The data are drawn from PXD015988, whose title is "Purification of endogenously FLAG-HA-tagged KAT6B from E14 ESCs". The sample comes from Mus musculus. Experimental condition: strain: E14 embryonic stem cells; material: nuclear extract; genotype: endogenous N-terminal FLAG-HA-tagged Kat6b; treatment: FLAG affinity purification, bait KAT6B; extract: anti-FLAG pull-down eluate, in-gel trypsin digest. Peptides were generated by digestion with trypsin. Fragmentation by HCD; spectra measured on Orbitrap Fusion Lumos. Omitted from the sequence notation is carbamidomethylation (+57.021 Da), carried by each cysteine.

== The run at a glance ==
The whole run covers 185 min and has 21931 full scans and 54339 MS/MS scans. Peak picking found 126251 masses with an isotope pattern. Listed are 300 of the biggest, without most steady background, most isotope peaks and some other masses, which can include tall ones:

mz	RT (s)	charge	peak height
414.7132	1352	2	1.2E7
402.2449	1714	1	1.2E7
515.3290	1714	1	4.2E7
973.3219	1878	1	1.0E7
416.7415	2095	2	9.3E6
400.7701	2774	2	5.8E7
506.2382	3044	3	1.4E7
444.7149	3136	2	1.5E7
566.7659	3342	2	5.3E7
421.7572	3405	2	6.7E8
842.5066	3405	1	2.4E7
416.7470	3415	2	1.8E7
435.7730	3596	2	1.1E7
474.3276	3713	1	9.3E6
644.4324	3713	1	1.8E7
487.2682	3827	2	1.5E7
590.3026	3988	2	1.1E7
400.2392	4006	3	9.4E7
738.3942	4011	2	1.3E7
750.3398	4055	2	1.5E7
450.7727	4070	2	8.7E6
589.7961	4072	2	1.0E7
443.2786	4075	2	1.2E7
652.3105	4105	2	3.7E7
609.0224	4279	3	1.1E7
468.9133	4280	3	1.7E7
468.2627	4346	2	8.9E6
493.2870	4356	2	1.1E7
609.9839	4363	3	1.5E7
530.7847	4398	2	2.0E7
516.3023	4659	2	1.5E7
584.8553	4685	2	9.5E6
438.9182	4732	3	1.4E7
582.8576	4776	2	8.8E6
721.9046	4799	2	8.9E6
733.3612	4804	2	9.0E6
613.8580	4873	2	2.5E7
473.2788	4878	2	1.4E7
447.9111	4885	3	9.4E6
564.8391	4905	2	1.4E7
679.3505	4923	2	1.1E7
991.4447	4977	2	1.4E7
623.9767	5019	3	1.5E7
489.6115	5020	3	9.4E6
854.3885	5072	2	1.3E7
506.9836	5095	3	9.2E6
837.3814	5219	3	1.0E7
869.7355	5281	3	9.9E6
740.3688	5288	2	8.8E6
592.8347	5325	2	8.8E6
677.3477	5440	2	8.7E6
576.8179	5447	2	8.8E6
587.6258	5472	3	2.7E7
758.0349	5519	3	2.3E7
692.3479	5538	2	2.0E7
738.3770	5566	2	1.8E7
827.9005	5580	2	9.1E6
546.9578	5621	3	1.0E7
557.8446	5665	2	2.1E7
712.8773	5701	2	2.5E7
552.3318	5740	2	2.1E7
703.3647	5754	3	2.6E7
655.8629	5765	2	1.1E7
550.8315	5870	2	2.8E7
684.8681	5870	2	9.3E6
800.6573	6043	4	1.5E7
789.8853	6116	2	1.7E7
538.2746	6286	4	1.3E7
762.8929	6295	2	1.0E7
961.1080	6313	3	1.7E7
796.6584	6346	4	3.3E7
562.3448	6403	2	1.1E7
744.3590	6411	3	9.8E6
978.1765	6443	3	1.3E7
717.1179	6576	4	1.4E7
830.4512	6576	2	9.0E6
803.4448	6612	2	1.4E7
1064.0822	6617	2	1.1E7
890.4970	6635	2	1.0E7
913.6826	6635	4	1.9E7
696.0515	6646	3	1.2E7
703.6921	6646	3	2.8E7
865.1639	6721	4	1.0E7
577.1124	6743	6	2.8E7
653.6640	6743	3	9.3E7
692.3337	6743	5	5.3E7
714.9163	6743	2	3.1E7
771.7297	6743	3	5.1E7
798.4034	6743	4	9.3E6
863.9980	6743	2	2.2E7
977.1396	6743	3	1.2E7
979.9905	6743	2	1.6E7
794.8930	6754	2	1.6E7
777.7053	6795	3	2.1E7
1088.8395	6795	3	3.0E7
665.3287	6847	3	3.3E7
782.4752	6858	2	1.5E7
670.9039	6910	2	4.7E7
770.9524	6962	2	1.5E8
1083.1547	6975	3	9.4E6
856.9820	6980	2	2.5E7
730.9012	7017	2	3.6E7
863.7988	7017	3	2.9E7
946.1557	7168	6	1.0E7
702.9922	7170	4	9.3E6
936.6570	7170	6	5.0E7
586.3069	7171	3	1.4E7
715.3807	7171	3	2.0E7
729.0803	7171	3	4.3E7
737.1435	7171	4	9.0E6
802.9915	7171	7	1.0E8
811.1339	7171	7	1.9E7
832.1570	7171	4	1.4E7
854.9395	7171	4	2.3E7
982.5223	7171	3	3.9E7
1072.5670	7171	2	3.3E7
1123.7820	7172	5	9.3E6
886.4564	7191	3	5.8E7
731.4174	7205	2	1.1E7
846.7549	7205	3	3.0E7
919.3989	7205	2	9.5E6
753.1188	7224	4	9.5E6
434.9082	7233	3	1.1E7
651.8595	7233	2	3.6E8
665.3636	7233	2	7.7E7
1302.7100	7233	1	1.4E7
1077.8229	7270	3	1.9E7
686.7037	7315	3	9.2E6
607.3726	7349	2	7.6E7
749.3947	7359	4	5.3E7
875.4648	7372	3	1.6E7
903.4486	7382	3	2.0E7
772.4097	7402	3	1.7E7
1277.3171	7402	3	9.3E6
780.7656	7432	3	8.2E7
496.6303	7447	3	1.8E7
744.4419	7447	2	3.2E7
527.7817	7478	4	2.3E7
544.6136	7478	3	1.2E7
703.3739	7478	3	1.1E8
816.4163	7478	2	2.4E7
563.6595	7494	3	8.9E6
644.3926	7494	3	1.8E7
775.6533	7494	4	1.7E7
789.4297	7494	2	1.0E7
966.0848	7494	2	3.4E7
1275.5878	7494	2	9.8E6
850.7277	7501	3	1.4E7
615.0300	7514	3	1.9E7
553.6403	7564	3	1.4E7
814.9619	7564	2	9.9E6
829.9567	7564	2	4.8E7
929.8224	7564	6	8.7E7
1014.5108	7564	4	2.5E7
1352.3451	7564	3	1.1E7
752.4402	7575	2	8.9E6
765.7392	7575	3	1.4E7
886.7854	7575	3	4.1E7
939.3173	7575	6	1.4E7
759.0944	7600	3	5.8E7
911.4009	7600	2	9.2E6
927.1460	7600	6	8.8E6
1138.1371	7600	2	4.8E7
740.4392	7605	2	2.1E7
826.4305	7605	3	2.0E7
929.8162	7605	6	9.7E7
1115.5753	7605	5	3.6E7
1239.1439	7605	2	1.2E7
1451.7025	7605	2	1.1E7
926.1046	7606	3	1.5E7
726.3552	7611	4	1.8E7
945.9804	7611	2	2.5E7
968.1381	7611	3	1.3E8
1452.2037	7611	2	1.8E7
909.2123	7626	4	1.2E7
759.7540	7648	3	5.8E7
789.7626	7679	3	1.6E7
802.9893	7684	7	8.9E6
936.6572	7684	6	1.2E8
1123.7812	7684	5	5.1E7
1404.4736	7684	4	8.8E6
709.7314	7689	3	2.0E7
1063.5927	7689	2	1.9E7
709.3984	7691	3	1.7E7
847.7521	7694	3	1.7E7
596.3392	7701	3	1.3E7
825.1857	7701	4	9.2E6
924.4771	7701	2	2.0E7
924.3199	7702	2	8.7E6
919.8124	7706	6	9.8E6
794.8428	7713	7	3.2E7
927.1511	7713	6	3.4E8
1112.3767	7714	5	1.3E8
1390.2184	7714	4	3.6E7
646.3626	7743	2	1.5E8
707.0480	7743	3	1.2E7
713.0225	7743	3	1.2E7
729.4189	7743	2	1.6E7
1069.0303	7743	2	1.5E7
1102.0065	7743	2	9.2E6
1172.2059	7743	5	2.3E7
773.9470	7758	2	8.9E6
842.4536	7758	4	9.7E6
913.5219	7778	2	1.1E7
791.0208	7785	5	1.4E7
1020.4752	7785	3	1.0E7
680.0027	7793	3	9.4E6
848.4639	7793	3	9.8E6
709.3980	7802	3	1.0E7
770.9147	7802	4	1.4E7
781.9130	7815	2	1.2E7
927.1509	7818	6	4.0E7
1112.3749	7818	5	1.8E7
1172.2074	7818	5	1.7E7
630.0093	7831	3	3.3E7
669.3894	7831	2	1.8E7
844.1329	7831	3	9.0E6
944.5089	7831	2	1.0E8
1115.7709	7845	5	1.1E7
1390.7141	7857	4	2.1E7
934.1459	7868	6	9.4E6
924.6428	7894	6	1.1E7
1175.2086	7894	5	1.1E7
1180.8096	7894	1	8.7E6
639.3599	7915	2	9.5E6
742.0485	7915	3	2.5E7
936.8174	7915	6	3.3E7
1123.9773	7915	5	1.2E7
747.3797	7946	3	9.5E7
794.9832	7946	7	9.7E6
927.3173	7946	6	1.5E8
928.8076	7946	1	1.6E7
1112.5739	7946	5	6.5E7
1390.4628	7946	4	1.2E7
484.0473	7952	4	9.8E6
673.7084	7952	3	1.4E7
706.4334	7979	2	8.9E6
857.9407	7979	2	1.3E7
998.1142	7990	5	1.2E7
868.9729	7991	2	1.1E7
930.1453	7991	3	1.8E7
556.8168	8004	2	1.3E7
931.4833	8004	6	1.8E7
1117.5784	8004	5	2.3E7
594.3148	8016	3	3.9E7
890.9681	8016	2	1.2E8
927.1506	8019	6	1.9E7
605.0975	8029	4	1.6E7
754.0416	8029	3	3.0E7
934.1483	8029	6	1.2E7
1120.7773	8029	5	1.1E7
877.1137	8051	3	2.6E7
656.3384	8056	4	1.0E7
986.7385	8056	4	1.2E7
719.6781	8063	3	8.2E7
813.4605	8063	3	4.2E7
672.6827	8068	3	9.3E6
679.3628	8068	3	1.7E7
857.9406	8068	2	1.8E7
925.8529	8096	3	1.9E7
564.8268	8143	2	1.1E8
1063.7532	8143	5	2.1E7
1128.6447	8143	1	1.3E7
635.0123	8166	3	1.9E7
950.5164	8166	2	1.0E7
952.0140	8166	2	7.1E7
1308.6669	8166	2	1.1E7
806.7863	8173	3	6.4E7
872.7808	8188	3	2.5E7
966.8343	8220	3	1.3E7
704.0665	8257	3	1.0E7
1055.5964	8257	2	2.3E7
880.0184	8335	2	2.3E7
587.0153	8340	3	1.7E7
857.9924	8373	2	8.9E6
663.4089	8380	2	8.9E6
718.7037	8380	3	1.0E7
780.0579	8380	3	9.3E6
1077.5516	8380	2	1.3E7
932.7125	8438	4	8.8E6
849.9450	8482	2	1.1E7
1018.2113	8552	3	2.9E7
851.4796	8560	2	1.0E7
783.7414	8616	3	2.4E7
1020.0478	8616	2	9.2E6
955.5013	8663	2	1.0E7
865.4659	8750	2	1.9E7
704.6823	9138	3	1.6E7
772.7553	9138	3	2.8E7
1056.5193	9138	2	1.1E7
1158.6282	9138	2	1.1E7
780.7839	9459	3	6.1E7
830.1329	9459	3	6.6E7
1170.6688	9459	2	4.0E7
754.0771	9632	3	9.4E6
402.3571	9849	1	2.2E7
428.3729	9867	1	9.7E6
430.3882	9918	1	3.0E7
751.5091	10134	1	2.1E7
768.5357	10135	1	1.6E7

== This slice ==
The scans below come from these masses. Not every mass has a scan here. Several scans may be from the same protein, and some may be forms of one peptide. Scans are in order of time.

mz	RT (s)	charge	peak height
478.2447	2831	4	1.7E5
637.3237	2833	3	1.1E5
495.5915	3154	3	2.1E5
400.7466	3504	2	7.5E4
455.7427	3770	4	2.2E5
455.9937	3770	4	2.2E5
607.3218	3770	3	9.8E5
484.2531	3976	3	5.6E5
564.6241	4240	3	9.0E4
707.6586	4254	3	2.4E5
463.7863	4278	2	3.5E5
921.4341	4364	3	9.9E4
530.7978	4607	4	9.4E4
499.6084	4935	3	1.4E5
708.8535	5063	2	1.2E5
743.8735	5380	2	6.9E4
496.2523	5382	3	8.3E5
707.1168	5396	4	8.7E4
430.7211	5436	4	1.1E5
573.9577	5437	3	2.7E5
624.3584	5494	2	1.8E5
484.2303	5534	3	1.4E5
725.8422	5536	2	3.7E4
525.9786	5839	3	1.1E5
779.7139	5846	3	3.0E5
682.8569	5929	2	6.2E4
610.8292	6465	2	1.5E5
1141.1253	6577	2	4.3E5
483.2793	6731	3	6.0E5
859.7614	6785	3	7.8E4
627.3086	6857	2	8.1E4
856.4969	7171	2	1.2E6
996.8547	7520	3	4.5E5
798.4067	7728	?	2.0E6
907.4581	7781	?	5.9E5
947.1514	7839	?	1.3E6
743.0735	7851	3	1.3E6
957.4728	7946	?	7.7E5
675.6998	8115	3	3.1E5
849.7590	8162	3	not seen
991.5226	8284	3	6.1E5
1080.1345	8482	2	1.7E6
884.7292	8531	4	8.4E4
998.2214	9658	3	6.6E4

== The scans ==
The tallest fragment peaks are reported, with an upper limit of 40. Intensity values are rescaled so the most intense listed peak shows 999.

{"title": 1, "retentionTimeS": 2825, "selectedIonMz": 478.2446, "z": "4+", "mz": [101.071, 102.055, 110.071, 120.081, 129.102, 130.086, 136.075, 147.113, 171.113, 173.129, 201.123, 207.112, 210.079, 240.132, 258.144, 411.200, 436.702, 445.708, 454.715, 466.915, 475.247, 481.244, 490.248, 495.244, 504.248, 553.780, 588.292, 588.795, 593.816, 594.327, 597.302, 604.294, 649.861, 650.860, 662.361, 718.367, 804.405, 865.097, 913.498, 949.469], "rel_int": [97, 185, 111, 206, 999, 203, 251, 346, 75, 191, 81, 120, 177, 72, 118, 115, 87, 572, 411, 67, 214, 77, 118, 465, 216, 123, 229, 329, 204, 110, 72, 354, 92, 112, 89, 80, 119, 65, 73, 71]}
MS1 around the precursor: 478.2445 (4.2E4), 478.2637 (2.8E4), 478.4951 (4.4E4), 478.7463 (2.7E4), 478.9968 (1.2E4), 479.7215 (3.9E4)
Peak identities: 101.071 imm. Q; 102.055 imm. E; 110.071 imm. H; 129.102 y1-H2O+; 130.086 y1-NH3+; 147.113 y1+; 173.129 internal SI-CO; 201.123 internal SI; 258.144 y2-NH3+; 411.200 b7++; 445.708 b8-H2O++; 454.715 b8++; 475.247 y4+; 495.244 b9-H2O++; 504.248 b9++; 553.780 b10++; 588.292 b11-H2O++; 588.795 b11-NH3++; 597.302 b11++; 604.294 y5+; 718.367 b13++; 804.405 y7+
Proposed peptide: AREPHTESVVSIEEAQK (99%)

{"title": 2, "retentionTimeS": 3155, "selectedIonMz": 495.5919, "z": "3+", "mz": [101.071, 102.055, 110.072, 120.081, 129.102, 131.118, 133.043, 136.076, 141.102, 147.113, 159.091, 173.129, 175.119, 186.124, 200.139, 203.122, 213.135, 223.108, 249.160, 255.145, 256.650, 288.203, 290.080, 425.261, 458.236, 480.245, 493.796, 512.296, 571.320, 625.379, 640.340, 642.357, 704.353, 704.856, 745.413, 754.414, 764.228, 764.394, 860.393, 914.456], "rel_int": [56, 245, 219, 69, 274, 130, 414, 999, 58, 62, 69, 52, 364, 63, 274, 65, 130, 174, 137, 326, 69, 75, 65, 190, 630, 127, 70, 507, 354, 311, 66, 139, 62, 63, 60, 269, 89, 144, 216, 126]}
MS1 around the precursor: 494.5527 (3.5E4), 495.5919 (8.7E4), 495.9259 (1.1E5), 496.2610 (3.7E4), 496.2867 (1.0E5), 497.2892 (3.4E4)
Peak identities: 102.055 imm. E; 110.072 imm. H; 133.043 imm. C(cam); 175.119 y1+; 213.135 y3++; 256.650 y4++; 288.203 y2+; 290.080 internal CE; 425.261 y3+; 458.236 b4+; 512.296 y4+; 571.320 b5+; 625.379 y5+; 754.414 y6+; 860.393 b7+; 914.456 y7+
Proposed peptide: RATEICELSHLR (99%)

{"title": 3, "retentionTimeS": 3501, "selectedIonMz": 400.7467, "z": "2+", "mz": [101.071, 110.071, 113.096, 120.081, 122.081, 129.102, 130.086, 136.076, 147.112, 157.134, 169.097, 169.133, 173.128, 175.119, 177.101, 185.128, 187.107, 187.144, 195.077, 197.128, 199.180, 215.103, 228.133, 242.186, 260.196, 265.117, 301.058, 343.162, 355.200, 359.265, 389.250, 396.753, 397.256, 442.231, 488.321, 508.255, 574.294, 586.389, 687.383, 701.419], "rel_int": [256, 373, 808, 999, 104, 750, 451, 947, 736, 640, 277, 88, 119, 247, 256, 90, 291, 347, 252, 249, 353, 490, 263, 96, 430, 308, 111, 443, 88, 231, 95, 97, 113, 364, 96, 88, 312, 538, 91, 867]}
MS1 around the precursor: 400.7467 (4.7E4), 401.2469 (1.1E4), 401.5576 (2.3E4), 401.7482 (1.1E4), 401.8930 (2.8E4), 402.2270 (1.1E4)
Peak identities: 101.071 imm. Q; 129.102 y1-H2O+; 130.086 y1-NH3+; 147.112 y1+; 187.107 a2+; 215.103 b2+; 242.186 y2-H2O+; 260.196 y2+; 343.162 internal DVQ; 359.265 y3+; 442.231 b4+; 586.389 y5+; 701.419 y6+
Proposed peptide: VDVQVLK (99%)

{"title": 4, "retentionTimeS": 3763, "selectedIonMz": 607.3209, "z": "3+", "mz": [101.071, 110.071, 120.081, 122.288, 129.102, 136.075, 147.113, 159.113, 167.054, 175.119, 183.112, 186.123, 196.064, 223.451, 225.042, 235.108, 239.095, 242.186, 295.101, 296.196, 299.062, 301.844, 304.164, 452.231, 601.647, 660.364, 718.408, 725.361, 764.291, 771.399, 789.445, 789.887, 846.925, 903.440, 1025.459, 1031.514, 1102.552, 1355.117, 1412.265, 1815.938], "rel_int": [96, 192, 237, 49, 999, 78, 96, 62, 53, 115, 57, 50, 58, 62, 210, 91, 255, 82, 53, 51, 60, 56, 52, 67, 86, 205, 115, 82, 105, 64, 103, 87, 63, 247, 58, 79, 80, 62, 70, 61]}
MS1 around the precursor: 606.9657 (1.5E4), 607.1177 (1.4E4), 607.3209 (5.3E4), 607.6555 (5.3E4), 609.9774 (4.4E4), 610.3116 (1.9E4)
Peak identities: 101.071 imm. Q; 120.081 imm. F; 175.119 y1+; 242.186 b2+; 304.164 y2+; 452.231 y7++; 601.647 p-NH3+++; 660.364 y5+; 718.408 b6+; 725.361 y12++; 771.399 y6-NH3+; 789.445 b7+; 789.887 y13++; 903.440 y7+; 1031.514 y8+; 1102.552 y9+
Proposed peptide: KLESFLAQDQDLKER (99%)

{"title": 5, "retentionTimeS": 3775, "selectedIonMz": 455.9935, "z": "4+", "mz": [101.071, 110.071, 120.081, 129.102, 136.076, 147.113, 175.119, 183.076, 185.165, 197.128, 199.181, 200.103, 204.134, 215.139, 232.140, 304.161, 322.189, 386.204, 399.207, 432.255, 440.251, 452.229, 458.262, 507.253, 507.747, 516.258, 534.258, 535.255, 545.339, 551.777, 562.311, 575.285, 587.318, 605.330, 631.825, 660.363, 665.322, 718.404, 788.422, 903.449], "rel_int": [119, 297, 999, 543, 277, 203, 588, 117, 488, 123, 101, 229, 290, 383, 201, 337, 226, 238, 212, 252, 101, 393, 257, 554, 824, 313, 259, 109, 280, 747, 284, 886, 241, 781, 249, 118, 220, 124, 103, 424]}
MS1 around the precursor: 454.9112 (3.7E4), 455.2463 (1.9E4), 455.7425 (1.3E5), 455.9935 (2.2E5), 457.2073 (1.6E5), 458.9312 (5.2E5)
Peak identities: 101.071 imm. Q; 120.081 imm. F; 175.119 y1+; 200.103 internal AQ; 304.161 y2+; 386.204 y6-NH3++; 432.255 y3+; 440.251 b4-H2O+; 452.229 y7++; 458.262 b4+; 507.253 y8-H2O++; 507.747 y8-NH3++; 516.258 y8++; 545.339 y4+; 551.777 y9++; 587.318 b5-H2O+; 605.330 b5+; 660.363 y5+; 718.404 b6+; 788.422 y6+; 903.449 y7+
Proposed peptide: KLESFLAQDQDLKER isolated at M+1 (99%)

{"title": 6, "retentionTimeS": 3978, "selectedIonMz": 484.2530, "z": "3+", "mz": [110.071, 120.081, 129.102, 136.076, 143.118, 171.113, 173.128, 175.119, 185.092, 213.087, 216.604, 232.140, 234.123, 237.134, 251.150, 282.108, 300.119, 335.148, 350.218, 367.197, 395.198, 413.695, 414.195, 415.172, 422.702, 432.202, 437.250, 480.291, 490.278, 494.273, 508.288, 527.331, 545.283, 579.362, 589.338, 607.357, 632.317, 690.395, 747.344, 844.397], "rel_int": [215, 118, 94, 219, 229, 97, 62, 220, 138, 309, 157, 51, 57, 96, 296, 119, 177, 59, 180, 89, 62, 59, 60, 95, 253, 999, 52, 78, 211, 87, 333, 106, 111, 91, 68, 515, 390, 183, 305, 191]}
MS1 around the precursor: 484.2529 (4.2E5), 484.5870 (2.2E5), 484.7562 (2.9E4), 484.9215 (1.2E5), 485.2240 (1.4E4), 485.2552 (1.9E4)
Peak identities: 110.071 imm. H; 143.118 internal AV-CO; 171.113 internal AV; 175.119 y1+; 185.092 internal PD-CO; 213.087 internal PD; 216.604 y3++; 237.134 internal HV; 251.150 b2+; 282.108 internal PDS-H2O; 300.119 internal PDS; 335.148 y2+; 350.218 b3+; 413.695 y7-H2O++; 414.195 y7-H2O++ iso1; 415.172 y3-NH3+; 422.702 y7++; 432.202 y3+; 437.250 b4+; 480.291 a5+; 490.278 b5-H2O+; 508.288 b5+; 545.283 y4+; 579.362 a6+; 607.357 b6+; 632.317 y5+; 747.344 y6+; 844.397 y7+
Proposed peptide: LHVSAVPDSLPCR (99%)

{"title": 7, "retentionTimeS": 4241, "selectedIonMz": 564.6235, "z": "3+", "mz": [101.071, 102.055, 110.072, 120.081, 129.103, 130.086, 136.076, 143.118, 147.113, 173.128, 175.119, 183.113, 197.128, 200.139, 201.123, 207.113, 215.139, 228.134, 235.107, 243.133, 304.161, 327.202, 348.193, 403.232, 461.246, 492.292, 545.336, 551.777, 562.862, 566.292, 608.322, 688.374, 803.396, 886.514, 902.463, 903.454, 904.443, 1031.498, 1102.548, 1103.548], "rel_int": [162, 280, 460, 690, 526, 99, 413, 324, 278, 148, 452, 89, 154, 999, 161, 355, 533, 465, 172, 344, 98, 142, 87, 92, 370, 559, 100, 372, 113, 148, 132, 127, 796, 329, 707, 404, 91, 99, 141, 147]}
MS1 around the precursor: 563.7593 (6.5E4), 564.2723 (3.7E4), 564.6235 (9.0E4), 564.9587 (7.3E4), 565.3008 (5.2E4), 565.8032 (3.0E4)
Against scan 4, the neutral mass is about 128.09 Da lighter. The peaks in common include that scan's y1+, y2+, y7+, y8+ and y9+.
Peak identities: 101.071 imm. Q; 102.055 imm. E; 120.081 imm. F; 175.119 y1+; 215.139 a2+; 243.133 b2+; 304.161 y2+; 348.193 internal SFL; 545.336 y4+; 551.777 y9++; 608.322 y10++; 903.454 y7+; 904.443 b8+; 1031.498 y8+; 1102.548 y9+; 1103.548 y9+ iso1
Proposed peptide: LESFLAQDQDLKER (99%)

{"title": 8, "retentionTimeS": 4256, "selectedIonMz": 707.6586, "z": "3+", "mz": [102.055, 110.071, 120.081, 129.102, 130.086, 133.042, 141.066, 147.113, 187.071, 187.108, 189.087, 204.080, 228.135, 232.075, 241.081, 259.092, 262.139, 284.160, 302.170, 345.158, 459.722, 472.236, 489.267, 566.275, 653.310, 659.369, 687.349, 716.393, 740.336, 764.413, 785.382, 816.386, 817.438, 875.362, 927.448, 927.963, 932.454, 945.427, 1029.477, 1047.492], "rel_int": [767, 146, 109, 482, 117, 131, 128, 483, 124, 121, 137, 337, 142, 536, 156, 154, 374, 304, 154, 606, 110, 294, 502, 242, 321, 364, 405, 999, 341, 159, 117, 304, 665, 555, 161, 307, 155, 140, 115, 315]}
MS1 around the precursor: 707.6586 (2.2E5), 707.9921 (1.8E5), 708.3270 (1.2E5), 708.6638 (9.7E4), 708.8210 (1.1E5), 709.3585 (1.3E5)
Peak identities: 102.055 imm. E; 129.102 y1-H2O+; 130.086 y1-NH3+; 133.042 a1+; 147.113 y1+; 204.080 a2+; 228.135 internal IN; 232.075 b2+; 241.081 internal EE-H2O; 259.092 internal EE; 262.139 y2+; 345.158 b3+; 472.236 y4-NH3+; 489.267 y4+; 659.369 y6+; 687.349 b6+; 716.393 y7+; 816.386 b7+; 817.438 y8+; 932.454 y9+; 945.427 b8+; 1029.477 y10-H2O+; 1047.492 y10+
Proposed peptide: CAIKDVEEEDDTGGINLDK (99%)

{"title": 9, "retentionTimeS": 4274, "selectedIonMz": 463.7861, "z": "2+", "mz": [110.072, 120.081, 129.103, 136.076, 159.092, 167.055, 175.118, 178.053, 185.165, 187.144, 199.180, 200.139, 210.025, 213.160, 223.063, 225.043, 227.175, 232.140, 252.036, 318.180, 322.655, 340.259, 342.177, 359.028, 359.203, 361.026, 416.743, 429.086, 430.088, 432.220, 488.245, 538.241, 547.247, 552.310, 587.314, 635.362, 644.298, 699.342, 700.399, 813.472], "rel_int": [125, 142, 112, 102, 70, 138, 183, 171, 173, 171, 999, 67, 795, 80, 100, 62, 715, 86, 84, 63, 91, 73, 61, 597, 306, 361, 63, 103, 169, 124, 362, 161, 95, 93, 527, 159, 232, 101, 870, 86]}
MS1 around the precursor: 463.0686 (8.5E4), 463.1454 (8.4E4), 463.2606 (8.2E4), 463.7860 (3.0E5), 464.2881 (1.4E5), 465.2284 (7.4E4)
Peak identities: 175.118 y1+; 185.165 internal LV-CO; 199.180 a2+; 213.160 internal LV; 227.175 b2+; 340.259 b3+; 342.177 y3-NH3+; 359.203 y3+; 488.245 y4+; 587.314 y5+; 700.399 y6+
Proposed peptide: LLLVEPSR (99%)

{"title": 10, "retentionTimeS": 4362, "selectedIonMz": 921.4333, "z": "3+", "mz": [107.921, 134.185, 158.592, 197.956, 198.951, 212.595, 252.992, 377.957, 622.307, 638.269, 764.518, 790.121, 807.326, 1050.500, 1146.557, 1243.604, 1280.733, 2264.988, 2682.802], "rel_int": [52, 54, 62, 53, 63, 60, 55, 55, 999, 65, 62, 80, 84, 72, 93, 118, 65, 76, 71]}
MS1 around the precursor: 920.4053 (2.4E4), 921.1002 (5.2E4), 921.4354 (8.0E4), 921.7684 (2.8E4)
Peak identities: 622.307 y12++; 1146.557 y11+; 1243.604 y12+
Proposed peptide: M(ox)KETIQGTGSWGPEPPGPGTTYSNPR isolated at M+1 (60%)

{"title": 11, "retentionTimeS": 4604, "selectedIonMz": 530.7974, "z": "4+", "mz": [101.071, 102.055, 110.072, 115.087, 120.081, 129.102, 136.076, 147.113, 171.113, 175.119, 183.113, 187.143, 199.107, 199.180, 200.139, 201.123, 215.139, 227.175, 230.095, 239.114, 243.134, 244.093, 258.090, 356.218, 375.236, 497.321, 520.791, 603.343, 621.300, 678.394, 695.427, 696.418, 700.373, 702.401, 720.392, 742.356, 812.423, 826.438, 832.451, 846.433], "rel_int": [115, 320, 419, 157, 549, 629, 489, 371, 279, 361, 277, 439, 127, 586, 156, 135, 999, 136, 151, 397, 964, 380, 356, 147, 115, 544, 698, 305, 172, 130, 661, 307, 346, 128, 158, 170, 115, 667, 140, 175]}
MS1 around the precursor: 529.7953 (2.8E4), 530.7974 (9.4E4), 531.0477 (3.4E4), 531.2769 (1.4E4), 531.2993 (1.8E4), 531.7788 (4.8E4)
Peak identities: 102.055 imm. E; 129.102 y1-H2O+; 136.076 imm. Y; 147.113 y1+; 215.139 a2+; 243.134 b2+; 356.218 b3+; 497.321 y4+; 678.394 y6-NH3+; 695.427 y6+; 700.373 internal PSRPYV; 812.423 b14++; 826.438 y14++
Proposed peptide: IELLPSRPYVPCPTPPRK (90%)

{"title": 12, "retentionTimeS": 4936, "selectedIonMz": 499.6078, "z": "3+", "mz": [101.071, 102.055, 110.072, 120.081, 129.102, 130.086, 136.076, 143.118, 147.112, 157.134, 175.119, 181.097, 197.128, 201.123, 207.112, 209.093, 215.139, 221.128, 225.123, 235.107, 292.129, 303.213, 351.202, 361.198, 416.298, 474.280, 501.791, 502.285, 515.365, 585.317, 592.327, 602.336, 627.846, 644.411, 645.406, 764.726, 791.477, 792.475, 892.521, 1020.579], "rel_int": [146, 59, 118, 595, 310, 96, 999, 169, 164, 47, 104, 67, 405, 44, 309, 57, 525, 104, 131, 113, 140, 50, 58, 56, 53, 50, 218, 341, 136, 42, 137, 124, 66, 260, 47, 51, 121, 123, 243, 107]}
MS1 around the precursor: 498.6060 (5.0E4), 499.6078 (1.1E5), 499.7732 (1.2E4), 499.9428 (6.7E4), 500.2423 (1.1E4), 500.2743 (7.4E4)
Peak identities: 101.071 imm. Q; 102.055 a1+; 120.081 imm. F; 129.102 y1-H2O+; 130.086 y1-NH3+; 136.076 imm. Y; 147.112 y1+; 207.112 internal AY-CO; 215.139 a2+; 225.123 b2-H2O+; 235.107 internal AY; 292.129 internal YQ; 303.213 y2+; 416.298 y3+; 501.791 y8-H2O++; 502.285 y8-NH3++; 515.365 y4+; 592.327 y9++; 627.846 y10++; 644.411 y5+; 791.477 y6+; 792.475 y6+ iso1; 892.521 y7+; 1020.579 y8+
Proposed peptide: ELAYQTFEVLRK (99%)

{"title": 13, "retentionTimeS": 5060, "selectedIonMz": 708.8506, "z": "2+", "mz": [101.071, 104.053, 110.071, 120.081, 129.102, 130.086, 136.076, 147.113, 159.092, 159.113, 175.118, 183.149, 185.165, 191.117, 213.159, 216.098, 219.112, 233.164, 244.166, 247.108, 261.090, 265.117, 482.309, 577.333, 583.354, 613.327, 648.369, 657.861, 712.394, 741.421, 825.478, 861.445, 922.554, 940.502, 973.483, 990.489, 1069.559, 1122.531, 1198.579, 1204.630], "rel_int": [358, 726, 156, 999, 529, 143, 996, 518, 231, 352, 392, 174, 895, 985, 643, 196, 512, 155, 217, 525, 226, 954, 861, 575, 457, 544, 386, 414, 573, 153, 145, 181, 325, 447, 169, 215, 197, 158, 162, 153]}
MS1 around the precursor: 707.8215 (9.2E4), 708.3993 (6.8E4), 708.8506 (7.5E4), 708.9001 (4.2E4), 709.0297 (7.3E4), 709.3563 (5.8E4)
Peak identities: 120.081 imm. F; 175.118 y1+; 191.117 a2+; 219.112 b2+; 482.309 y4+; 583.354 y5+; 712.394 y6+; 825.478 y7+; 940.502 y8+; 1069.559 y9+; 1198.579 y10+
Proposed peptide: AFEEDIETPPIR (99%)

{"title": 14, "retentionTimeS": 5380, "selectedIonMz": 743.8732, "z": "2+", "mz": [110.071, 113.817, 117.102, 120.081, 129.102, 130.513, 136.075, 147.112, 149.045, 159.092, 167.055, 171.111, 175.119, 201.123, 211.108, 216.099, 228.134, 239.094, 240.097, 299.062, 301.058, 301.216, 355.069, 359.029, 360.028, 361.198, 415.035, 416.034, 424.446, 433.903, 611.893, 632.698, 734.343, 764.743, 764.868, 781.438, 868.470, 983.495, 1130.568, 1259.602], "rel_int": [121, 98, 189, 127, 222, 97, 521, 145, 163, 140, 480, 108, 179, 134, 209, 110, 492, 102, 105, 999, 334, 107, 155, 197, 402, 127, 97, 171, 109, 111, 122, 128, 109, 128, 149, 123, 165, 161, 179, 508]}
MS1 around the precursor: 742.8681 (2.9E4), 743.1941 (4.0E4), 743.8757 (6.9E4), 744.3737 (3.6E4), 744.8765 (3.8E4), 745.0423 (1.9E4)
Peak identities: 110.071 imm. H; 120.081 imm. F; 159.092 imm. W; 175.119 y1+; 211.108 b2-NH3+; 228.134 b2+; 361.198 y2+; 781.438 y6+; 868.470 y7+; 983.495 y8+; 1130.568 y9+; 1259.602 y10+
Proposed peptide: VQEFDSGLLHWR (99%)

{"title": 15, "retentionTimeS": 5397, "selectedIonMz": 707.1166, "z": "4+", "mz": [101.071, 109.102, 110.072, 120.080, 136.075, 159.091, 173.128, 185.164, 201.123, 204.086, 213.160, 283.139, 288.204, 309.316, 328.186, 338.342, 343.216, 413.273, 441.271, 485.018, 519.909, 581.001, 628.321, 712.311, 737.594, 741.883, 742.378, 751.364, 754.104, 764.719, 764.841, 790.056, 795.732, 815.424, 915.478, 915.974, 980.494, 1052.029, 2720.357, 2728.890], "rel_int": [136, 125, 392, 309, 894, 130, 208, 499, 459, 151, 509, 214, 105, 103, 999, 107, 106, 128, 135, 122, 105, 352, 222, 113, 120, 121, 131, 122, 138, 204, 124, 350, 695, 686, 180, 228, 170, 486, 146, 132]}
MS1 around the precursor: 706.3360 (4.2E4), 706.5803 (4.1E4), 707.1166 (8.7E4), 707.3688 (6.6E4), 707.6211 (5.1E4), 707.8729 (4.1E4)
Peak identities: 101.071 imm. Q; 120.080 imm. F; 173.128 internal TV-CO; 185.164 a2+; 201.123 internal TV; 213.160 b2+; 283.139 internal PGQ; 328.186 b3+; 413.273 a4+; 441.271 b4+; 628.321 y10++; 741.883 y12++; 795.732 y21+++; 815.424 y13++; 915.478 y15++; 915.974 y15++ iso1; 1052.029 y18++
Proposed peptide: VLDIPGQGSETVFNIENDRNNLRPK (90%)

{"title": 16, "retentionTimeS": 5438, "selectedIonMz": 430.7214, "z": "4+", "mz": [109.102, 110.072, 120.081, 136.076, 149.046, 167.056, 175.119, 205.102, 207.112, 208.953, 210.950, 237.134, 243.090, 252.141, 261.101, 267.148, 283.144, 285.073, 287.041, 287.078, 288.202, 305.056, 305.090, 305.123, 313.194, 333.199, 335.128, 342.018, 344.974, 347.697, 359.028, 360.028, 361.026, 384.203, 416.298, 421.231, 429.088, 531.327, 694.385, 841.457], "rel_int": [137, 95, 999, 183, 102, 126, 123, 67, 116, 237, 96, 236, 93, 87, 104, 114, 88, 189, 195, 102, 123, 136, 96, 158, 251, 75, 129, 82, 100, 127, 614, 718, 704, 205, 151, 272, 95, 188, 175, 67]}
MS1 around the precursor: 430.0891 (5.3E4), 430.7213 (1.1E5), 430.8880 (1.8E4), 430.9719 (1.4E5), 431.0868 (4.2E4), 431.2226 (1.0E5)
Peak identities: 110.072 imm. H; 120.081 imm. F; 136.076 imm. Y; 175.119 y1+; 237.134 b2+; 288.202 y2+; 347.697 y5++; 384.203 b3+; 416.298 y3+; 421.231 y6++; 531.327 y4+; 694.385 y5+; 841.457 y6+
Proposed peptide: VHFFNSFFYDKLR (99%)

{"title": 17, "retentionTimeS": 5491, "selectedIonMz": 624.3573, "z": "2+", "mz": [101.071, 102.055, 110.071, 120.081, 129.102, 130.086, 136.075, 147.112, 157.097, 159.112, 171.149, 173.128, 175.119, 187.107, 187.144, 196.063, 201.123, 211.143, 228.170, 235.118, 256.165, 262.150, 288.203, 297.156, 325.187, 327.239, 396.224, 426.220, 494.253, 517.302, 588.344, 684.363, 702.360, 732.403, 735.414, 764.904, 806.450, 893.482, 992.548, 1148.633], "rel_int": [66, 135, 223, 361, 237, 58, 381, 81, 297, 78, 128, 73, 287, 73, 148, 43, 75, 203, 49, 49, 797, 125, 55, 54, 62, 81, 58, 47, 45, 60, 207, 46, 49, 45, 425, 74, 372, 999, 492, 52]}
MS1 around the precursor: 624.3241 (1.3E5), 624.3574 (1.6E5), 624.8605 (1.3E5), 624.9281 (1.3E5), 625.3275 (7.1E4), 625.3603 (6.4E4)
Peak identities: 101.071 imm. Q; 120.081 imm. F; 129.102 a2+; 157.097 b2+; 159.112 internal VS-CO; 175.119 y1+; 187.107 internal VS; 228.170 a3+; 256.165 b3+; 288.203 y2+; 517.302 y4+; 588.344 y5+; 735.414 y6+; 806.450 y7+; 893.482 y8+; 992.548 y9+; 1148.633 y11+
Proposed peptide: VGVVSAFAQTLR (99%)

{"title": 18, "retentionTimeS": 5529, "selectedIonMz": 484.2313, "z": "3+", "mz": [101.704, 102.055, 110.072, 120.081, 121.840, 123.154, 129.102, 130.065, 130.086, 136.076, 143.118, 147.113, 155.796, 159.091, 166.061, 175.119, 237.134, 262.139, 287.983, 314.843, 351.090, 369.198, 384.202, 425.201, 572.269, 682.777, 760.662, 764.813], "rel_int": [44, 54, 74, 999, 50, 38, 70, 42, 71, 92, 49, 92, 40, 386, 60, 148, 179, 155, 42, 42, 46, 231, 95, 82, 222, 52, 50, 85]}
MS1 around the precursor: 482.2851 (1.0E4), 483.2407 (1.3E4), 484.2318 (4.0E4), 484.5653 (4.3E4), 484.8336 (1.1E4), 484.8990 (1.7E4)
Compared with scan 16, the neutral mass is about 269.18 Da lighter. Recurring here: scan 16's b2+ and b3+. Moved by the same mass: that scan's y3+ to 147.113 (y1+ here), y4+ to 262.139 (y2+ here), y5+ to 425.201 (y3+ here), y6+ to 572.269 (y4+ here).
Peak identities: 110.072 imm. H; 120.081 imm. F; 129.102 y1-H2O+; 130.086 y1-NH3+; 136.076 imm. Y; 147.113 y1+; 237.134 b2+; 262.139 y2+; 384.202 b3+; 425.201 y3+; 572.269 y4+
Proposed peptide: VHFFNSFFYDK (99%)

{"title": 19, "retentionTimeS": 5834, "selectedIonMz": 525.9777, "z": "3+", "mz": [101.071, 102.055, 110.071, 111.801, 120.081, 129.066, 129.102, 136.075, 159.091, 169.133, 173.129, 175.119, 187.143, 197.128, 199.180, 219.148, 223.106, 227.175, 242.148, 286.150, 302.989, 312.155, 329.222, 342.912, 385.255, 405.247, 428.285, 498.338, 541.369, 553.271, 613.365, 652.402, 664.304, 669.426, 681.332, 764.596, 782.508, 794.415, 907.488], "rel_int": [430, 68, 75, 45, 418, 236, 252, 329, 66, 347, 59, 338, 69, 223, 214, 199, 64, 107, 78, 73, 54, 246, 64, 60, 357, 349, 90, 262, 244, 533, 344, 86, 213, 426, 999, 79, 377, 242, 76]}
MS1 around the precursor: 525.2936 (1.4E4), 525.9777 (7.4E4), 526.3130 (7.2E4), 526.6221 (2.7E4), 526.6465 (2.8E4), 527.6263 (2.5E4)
Peak identities: 101.071 imm. Q; 136.075 imm. Y; 175.119 y1+; 199.180 internal LI-CO; 227.175 internal LI; 242.148 internal LQ; 286.150 y2-NH3+; 329.222 b3+; 428.285 b4+; 541.369 b5+; 553.271 y4+; 652.402 b6-NH3+; 664.304 y5-NH3+; 669.426 b6+; 681.332 y5+; 782.508 b7+; 794.415 y6+; 907.488 y7+
Proposed peptide: KSLVLQLIQSYQR (99%)

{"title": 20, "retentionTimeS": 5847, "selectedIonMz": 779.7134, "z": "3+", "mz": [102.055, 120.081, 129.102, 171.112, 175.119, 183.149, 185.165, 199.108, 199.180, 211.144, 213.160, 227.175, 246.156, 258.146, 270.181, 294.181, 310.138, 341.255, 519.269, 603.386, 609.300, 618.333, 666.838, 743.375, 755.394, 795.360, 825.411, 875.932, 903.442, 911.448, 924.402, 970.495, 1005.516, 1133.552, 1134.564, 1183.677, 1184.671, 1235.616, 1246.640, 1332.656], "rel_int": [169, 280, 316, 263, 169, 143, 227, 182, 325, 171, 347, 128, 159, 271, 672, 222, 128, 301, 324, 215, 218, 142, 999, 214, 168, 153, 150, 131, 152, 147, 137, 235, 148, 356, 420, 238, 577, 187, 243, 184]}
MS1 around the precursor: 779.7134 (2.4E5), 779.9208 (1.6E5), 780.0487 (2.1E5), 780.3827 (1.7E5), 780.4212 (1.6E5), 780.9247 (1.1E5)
Peak identities: 102.055 imm. E; 120.081 imm. F; 175.119 y1+; 258.146 b3+; 519.269 y4+; 618.333 y5+; 743.375 y12-NH3++; 755.394 y6+; 825.411 y13++; 875.932 y14++; 911.448 y15++; 970.495 y8+; 1133.552 y9+; 1246.640 y10+
Proposed peptide: SGLEEATFQQIYSQHVALCR (99%)
Probably mixed in: LLPTEDTGEPLVFK, charge 2, m/z 779.92; its peaks: 227.175 b2+; 294.181 y2+; 603.386 y5+; 1005.516 y9+; 1134.564 y10+; 1235.616 y11+; 1332.656 y12+

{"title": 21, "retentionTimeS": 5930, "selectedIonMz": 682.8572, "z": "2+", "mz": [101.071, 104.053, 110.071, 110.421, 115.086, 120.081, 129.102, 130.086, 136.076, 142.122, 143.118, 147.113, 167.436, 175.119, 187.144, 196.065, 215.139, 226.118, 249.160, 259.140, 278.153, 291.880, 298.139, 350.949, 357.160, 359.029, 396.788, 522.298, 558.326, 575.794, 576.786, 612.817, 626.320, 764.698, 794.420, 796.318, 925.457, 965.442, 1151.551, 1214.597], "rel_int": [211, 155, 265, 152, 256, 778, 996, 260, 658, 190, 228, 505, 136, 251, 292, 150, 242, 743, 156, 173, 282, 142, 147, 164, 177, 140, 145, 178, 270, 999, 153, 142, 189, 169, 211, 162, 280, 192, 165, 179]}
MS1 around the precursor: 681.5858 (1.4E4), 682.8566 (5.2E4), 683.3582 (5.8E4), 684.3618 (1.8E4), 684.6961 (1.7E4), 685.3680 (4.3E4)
Peak identities: 101.071 imm. Q; 104.053 imm. M; 120.081 imm. F; 129.102 y1-H2O+; 130.086 y1-NH3+; 147.113 y1+; 187.144 a2+; 215.139 b2+; 278.153 y2+; 357.160 internal PQM; 575.794 y9++; 626.320 y10++; 794.420 y6+; 925.457 y7+
Proposed peptide: LTPQMFQQLMK (90%)

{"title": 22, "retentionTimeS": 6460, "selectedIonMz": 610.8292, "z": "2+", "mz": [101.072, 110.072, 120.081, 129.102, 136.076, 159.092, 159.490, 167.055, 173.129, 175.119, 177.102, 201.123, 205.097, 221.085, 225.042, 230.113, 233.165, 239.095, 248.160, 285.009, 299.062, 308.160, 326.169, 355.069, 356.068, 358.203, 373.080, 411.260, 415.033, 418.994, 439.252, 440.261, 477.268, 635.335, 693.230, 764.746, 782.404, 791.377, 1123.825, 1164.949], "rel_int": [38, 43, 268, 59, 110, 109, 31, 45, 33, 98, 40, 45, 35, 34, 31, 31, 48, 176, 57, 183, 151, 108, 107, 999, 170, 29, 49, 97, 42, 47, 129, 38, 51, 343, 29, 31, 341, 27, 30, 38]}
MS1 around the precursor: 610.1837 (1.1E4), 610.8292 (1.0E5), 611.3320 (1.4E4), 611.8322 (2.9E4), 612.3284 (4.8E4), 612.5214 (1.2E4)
Peak identities: 101.072 imm. Q; 120.081 imm. F; 129.102 y1-H2O+; 248.160 y2+; 308.160 b3-H2O+; 326.169 b3+; 358.203 y3-H2O+; 411.260 a4+; 439.252 b4+; 477.268 y4+; 635.335 y6+; 782.404 y7+
Proposed peptide: (pyro)-QTLLFSATQTK (99%)

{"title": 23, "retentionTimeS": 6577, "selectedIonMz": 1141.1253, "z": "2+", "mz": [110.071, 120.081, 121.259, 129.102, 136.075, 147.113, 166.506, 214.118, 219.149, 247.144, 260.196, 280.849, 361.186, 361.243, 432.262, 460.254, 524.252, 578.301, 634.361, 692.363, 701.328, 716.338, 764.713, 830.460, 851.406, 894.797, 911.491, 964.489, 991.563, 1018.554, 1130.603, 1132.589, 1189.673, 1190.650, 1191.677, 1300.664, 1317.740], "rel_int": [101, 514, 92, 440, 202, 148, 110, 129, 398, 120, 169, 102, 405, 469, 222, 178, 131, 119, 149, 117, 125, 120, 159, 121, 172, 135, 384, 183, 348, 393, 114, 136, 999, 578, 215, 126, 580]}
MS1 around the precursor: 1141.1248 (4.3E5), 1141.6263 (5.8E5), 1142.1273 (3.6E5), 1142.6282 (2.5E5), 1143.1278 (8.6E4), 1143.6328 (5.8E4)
Peak identities: 120.081 imm. F; 129.102 y1-H2O+; 136.075 imm. Y; 147.113 y1+; 214.118 internal VGG; 219.149 a2+; 247.144 b2+; 260.196 y2+; 361.186 b4+; 361.243 y3+; 432.262 a5+; 460.254 b5+; 634.361 y5+; 716.338 internal PTPFLC; 851.406 b9+; 911.491 y16++; 964.489 b10+; 991.563 y8+; 1189.673 y10+
Proposed peptide: FVGGVYGGNIKPTPFLCLTLK (99%)

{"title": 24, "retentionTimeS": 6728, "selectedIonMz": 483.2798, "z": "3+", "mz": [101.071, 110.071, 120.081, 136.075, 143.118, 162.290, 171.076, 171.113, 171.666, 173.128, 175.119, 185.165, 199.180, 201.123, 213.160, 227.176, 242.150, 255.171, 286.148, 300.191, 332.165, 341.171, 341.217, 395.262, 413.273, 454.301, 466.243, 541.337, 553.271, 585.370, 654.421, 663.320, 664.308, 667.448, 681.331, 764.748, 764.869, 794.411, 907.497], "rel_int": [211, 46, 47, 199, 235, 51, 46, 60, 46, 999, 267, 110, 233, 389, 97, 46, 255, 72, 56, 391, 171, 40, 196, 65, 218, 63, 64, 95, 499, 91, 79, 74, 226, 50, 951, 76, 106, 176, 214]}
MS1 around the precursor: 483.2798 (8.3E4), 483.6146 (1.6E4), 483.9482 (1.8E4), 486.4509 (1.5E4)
Relative to scan 19, the neutral mass is about 128.09 Da lighter. The peaks in common include scan 19's y1+, y4+, y5+, y6+ and y7+. Shifted by that mass: scan 19's b3+ to 201.123 (b2+ here), b4+ to 300.191 (b3+ here), b5+ to 413.273 (b4+ here), b6+ to 541.337 (b5+ here), b7+ to 654.421 (b6+ here).
Peak identities: 101.071 imm. Q; 136.075 imm. Y; 173.128 a2+; 175.119 y1+; 185.165 internal LV-CO; 199.180 internal LI-CO; 201.123 b2+; 213.160 internal LV; 227.176 internal LI; 242.150 internal LQ; 286.148 y2-NH3+; 300.191 b3+; 332.165 y5-H2O++; 341.171 y5++; 341.217 internal VLQ; 395.262 b4-H2O+; 413.273 b4+; 454.301 internal LVLQ; 466.243 y3+; 541.337 b5+; 553.271 y4+; 654.421 b6+; 663.320 y5-H2O+; 664.308 y5-NH3+; 681.331 y5+; 794.411 y6+; 907.497 y7+
Proposed peptide: SLVLQLIQSYQR (99%)

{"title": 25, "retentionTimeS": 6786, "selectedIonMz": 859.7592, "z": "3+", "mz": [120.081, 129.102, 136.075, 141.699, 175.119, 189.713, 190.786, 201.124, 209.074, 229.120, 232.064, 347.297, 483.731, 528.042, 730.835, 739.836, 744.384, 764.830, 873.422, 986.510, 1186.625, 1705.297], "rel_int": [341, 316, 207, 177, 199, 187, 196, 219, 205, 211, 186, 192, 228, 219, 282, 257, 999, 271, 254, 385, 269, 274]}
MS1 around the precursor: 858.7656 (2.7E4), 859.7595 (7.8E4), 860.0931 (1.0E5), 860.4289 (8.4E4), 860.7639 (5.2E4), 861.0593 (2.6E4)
Peak identities: 175.119 y1+; 201.124 internal SL; 730.835 b14-H2O++; 739.836 b14++; 744.384 y6+; 873.422 y7+; 986.510 y8+; 1186.625 y10+
Proposed peptide: MPAKPEDEPPDLASLIEPITEER (90%)

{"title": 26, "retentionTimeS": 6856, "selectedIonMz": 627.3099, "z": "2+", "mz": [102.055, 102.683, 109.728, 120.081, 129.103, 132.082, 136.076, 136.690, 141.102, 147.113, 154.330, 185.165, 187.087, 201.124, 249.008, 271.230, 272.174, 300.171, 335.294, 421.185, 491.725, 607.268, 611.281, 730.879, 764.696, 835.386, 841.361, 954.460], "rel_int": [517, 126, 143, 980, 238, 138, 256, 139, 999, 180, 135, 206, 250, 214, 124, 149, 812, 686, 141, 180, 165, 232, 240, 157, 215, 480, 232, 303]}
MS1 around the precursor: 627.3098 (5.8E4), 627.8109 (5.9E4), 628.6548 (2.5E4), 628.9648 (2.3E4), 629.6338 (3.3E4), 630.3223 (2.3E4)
Peak identities: 120.081 imm. F; 129.103 y1-H2O+; 147.113 y1+; 201.124 internal LS; 272.174 a2+; 300.171 b2+; 421.185 y3+; 607.268 y4+; 841.361 y6+; 954.460 y7+
Proposed peptide: LWLSFWNCK (99%)

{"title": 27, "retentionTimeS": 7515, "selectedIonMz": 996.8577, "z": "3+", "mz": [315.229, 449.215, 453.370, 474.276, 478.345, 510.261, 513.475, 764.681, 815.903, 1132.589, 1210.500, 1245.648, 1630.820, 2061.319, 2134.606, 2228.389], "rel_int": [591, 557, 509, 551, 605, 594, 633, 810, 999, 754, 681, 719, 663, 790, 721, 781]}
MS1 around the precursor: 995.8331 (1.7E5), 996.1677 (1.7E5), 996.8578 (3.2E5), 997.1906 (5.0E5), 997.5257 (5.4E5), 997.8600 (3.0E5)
Peak identities: 510.261 b9++; 815.903 y14++; 1132.589 b10+; 1245.648 b11+; 1630.820 y14+
Proposed peptide: YKEDGEALLILLPSEEQGM(ox)VQQLLQK (60%)

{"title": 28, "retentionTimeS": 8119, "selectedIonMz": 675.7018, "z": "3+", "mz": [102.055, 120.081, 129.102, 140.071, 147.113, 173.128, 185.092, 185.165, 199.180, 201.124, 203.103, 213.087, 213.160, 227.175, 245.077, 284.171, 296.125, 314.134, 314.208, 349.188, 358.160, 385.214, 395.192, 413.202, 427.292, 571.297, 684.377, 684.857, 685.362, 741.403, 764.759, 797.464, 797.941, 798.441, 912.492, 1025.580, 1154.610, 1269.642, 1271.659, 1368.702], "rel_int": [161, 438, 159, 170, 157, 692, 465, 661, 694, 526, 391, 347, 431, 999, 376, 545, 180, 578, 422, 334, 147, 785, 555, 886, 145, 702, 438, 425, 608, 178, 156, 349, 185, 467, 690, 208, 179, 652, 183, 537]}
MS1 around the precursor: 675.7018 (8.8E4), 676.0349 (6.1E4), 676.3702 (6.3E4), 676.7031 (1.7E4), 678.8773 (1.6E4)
Peak identities: 102.055 a1+; 129.102 y1-H2O+; 147.113 y1+; 173.128 internal TV-CO; 185.165 internal VL-CO; 199.180 internal LL-CO; 201.124 internal TV; 203.103 a2+; 213.087 b2-H2O+; 213.160 internal VL; 227.175 internal LL; 245.077 internal DE; 284.171 y2+; 314.134 b3-H2O+; 314.208 internal TVL; 358.160 internal DEL; 385.214 y3+; 413.202 b4-H2O+; 427.292 internal TVLL; 571.297 y4+; 684.377 y5+; 684.857 y11++; 685.362 y11++ iso1; 741.403 y12++; 797.464 y6+; 797.941 y13++; 912.492 y7+; 1025.580 y8+; 1154.610 y9+; 1269.642 y10+; 1368.702 y11+
Proposed peptide: ETTVLLVDELDLLWTHK (99%)

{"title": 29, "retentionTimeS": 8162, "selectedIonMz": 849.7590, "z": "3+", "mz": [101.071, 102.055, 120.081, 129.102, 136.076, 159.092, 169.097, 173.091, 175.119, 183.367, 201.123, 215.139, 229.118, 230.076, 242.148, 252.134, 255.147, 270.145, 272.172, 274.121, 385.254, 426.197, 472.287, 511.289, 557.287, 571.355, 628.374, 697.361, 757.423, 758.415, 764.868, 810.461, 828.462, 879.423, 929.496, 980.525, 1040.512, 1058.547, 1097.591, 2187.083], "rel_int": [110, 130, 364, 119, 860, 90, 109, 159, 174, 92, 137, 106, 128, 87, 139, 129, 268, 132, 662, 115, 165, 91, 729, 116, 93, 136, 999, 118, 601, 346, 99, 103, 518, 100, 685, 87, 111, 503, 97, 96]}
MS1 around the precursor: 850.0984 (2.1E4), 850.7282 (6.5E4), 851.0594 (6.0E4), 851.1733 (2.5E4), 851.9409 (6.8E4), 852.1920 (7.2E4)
Peak identities: 101.071 imm. Q; 102.055 imm. E; 136.076 imm. Y; 159.092 imm. W; 169.097 internal PA; 173.091 internal AT; 175.119 y1+; 201.123 internal SL; 215.139 internal TL; 229.118 internal LD; 230.076 internal DN; 242.148 internal LQ; 252.134 internal PAT-H2O; 255.147 y2-NH3+; 270.145 internal PAT; 272.172 y2+; 385.254 y3+; 426.197 b5-H2O+; 472.287 y4+; 511.289 internal PATLQ; 557.287 b6+; 571.355 y5+; 628.374 y6+; 697.361 internal PATLQW; 757.423 y7+; 810.461 y8-H2O+; 828.462 y8+; 929.496 y9+; 1058.547 y10+; 1097.591 b10+; 2187.083 y19-H2O+
Proposed peptide: SSPATLQWLLDNYETAEGVSLPR (99%)

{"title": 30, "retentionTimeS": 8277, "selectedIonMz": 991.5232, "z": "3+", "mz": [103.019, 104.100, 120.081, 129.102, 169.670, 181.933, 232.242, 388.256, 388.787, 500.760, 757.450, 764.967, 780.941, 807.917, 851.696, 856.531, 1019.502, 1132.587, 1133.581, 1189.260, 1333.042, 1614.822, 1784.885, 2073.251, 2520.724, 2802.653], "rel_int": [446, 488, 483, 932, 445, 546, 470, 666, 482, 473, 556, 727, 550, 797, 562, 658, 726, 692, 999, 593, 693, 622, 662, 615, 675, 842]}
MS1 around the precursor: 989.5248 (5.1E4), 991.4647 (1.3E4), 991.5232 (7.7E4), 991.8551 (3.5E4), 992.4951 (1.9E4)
Peak identities: 129.102 y1-H2O+; 388.256 y3+; 757.450 y6+; 807.917 y14++; 856.531 y7+; 1019.502 b9+; 1132.587 b10+; 1614.822 y14+
Proposed peptide: YKEDGEALLILLPSEEQGMVQQLLQK (60%)

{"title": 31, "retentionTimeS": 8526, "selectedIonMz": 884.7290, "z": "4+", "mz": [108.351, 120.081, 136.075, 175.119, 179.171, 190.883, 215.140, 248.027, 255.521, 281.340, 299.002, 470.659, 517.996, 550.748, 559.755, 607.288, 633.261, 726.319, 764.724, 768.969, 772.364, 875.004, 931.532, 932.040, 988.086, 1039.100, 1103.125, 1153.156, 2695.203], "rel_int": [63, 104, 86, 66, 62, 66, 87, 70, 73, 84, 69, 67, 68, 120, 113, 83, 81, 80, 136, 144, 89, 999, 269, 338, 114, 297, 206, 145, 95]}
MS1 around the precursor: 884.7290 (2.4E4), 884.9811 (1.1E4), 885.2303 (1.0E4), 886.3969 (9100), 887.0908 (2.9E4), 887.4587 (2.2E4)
Peak identities: 136.075 imm. Y; 175.119 y1+; 215.140 internal TL; 550.748 b9-H2O++; 559.755 b9++; 607.288 b10-H2O++; 726.319 b6+; 768.969 y14++; 772.364 b13-NH3++; 875.004 y16++; 931.532 y17++; 932.040 y17++ iso1; 988.086 y18++; 1103.125 y20++
Proposed peptide: SCDHILYQTLVETLIPDVLRPVPSSLTQAIR isolated at M+1 (90%)

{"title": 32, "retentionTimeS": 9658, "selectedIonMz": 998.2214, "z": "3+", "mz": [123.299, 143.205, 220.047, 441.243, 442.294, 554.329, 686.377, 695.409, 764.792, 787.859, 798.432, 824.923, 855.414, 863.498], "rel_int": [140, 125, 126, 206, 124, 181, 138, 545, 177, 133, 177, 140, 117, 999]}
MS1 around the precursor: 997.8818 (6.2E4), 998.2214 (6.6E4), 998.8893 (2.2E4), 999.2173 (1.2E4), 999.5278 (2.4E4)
Peak identities: 441.243 b5+; 554.329 b6+; 695.409 y7+; 863.498 y9+
Proposed peptide: AAQVALLYLQELAEELSTALPAPPLSGPK isolated at M+2 (60%)

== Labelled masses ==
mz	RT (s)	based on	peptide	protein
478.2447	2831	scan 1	AREPHTESVVSIEEAQK	Ddx10
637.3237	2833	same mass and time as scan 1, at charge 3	AREPHTESVVSIEEAQK	Ddx10
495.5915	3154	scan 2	RATEICELSHLR	Orc1
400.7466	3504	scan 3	VDVQVLK	Eif4g1
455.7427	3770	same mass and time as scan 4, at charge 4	KLESFLAQDQDLKER	Ddx10
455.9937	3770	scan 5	KLESFLAQDQDLKER isolated at M+1	Ddx10
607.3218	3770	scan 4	KLESFLAQDQDLKER	Ddx10
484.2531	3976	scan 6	LHVSAVPDSLPCR	Orc1
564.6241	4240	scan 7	LESFLAQDQDLKER	Ddx10
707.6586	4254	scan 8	CAIKDVEEEDDTGGINLDK	Ddx10
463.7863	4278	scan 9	LLLVEPSR	Orc1
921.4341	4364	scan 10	M(ox)KETIQGTGSWGPEPPGPGTTYSNPR isolated at M+1 (uncertain)	Senp3, if the peptide is right
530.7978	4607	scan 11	IELLPSRPYVPCPTPPRK	Arid1a
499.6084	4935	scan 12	ELAYQTFEVLRK	Ddx10
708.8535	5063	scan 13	AFEEDIETPPIR	Chd7
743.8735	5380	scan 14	VQEFDSGLLHWR	Arid1a
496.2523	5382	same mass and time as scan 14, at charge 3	VQEFDSGLLHWR	Arid1a
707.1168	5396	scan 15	VLDIPGQGSETVFNIENDRNNLRPK	Pkn2
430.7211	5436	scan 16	VHFFNSFFYDKLR	Senp3
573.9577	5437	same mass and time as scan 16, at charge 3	VHFFNSFFYDKLR	Senp3
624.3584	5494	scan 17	VGVVSAFAQTLR	Rfx2
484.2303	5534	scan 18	VHFFNSFFYDK	Senp3
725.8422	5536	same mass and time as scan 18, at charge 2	VHFFNSFFYDK	Senp3
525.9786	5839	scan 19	KSLVLQLIQSYQR	Senp3
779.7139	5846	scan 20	SGLEEATFQQIYSQHVALCR	Orc1
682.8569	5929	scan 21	LTPQMFQQLMK	Eif4g1
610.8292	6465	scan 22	(pyro)-QTLLFSATQTK	Ddx10
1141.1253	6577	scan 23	FVGGVYGGNIKPTPFLCLTLK	Prpf38a
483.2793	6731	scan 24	SLVLQLIQSYQR	Senp3
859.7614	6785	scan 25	MPAKPEDEPPDLASLIEPITEER	Chd7
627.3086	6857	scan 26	LWLSFWNCK	Rfx2
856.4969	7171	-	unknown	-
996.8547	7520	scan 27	YKEDGEALLILLPSEEQGM(ox)VQQLLQK (uncertain)	Ddx10, if the peptide is right
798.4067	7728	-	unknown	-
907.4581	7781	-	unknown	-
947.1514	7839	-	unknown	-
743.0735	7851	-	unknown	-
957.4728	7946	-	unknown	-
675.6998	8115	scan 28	ETTVLLVDELDLLWTHK	Orc1
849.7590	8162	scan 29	SSPATLQWLLDNYETAEGVSLPR	a variant or close relative of Rfx2
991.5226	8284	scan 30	YKEDGEALLILLPSEEQGMVQQLLQK (uncertain)	Ddx10, if the peptide is right
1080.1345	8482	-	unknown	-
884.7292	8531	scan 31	SCDHILYQTLVETLIPDVLRPVPSSLTQAIR isolated at M+1	Rfx2
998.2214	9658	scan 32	AAQVALLYLQELAEELSTALPAPPLSGPK isolated at M+2 (uncertain)	Gtf3c2, if the peptide is right

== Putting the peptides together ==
- Scans 1, 4, 5, 7, 8, 12 and 22: 6 peptides of Probable ATP-dependent RNA helicase DDX10 (Ddx10, Q80Y44). These scans cover residues 152-163, 248-258, 454-468, 599-615 and 709-727 of its 875 residues. Scans 27 and 30 may belong here too.
- Scans 2, 6, 9, 20 and 28: 5 peptides of Origin recognition complex subunit 1 (Orc1, Q9Z1N2). These scans cover residues 474-486, 592-608, 707-718, 767-786 and 810-817 of its 840 residues.
- Scans 3 and 21: 2 peptides of Eukaryotic translation initiation factor 4 gamma 1 (Eif4g1, Q6NZJ6). These scans cover residues 775-785 and 1499-1505 of its 1600 residues.
- Scans 11 and 14: 2 peptides of AT-rich interactive domain-containing protein 1A (Arid1a, A2BH40). These scans cover residues 1832-1843 and 1861-1878 of its 2283 residues.
- Scans 13 and 25: 2 peptides of Chromodomain-helicase-DNA-binding protein 7 (Chd7, A2AJK6). These scans cover residues 2018-2040 and 2533-2544 of its 2986 residues.
- Scans 16, 18, 19 and 24: 4 peptides of Sentrin-specific protease 3 (Senp3, Q9EP97). These scans cover residues 351-363 and 416-428 of its 568 residues. Scan 10 may belong here too.
- Scans 17, 26, 29 and 31: 4 peptides of DNA-binding protein RFX2 (Rfx2, P48379) or of its close relatives.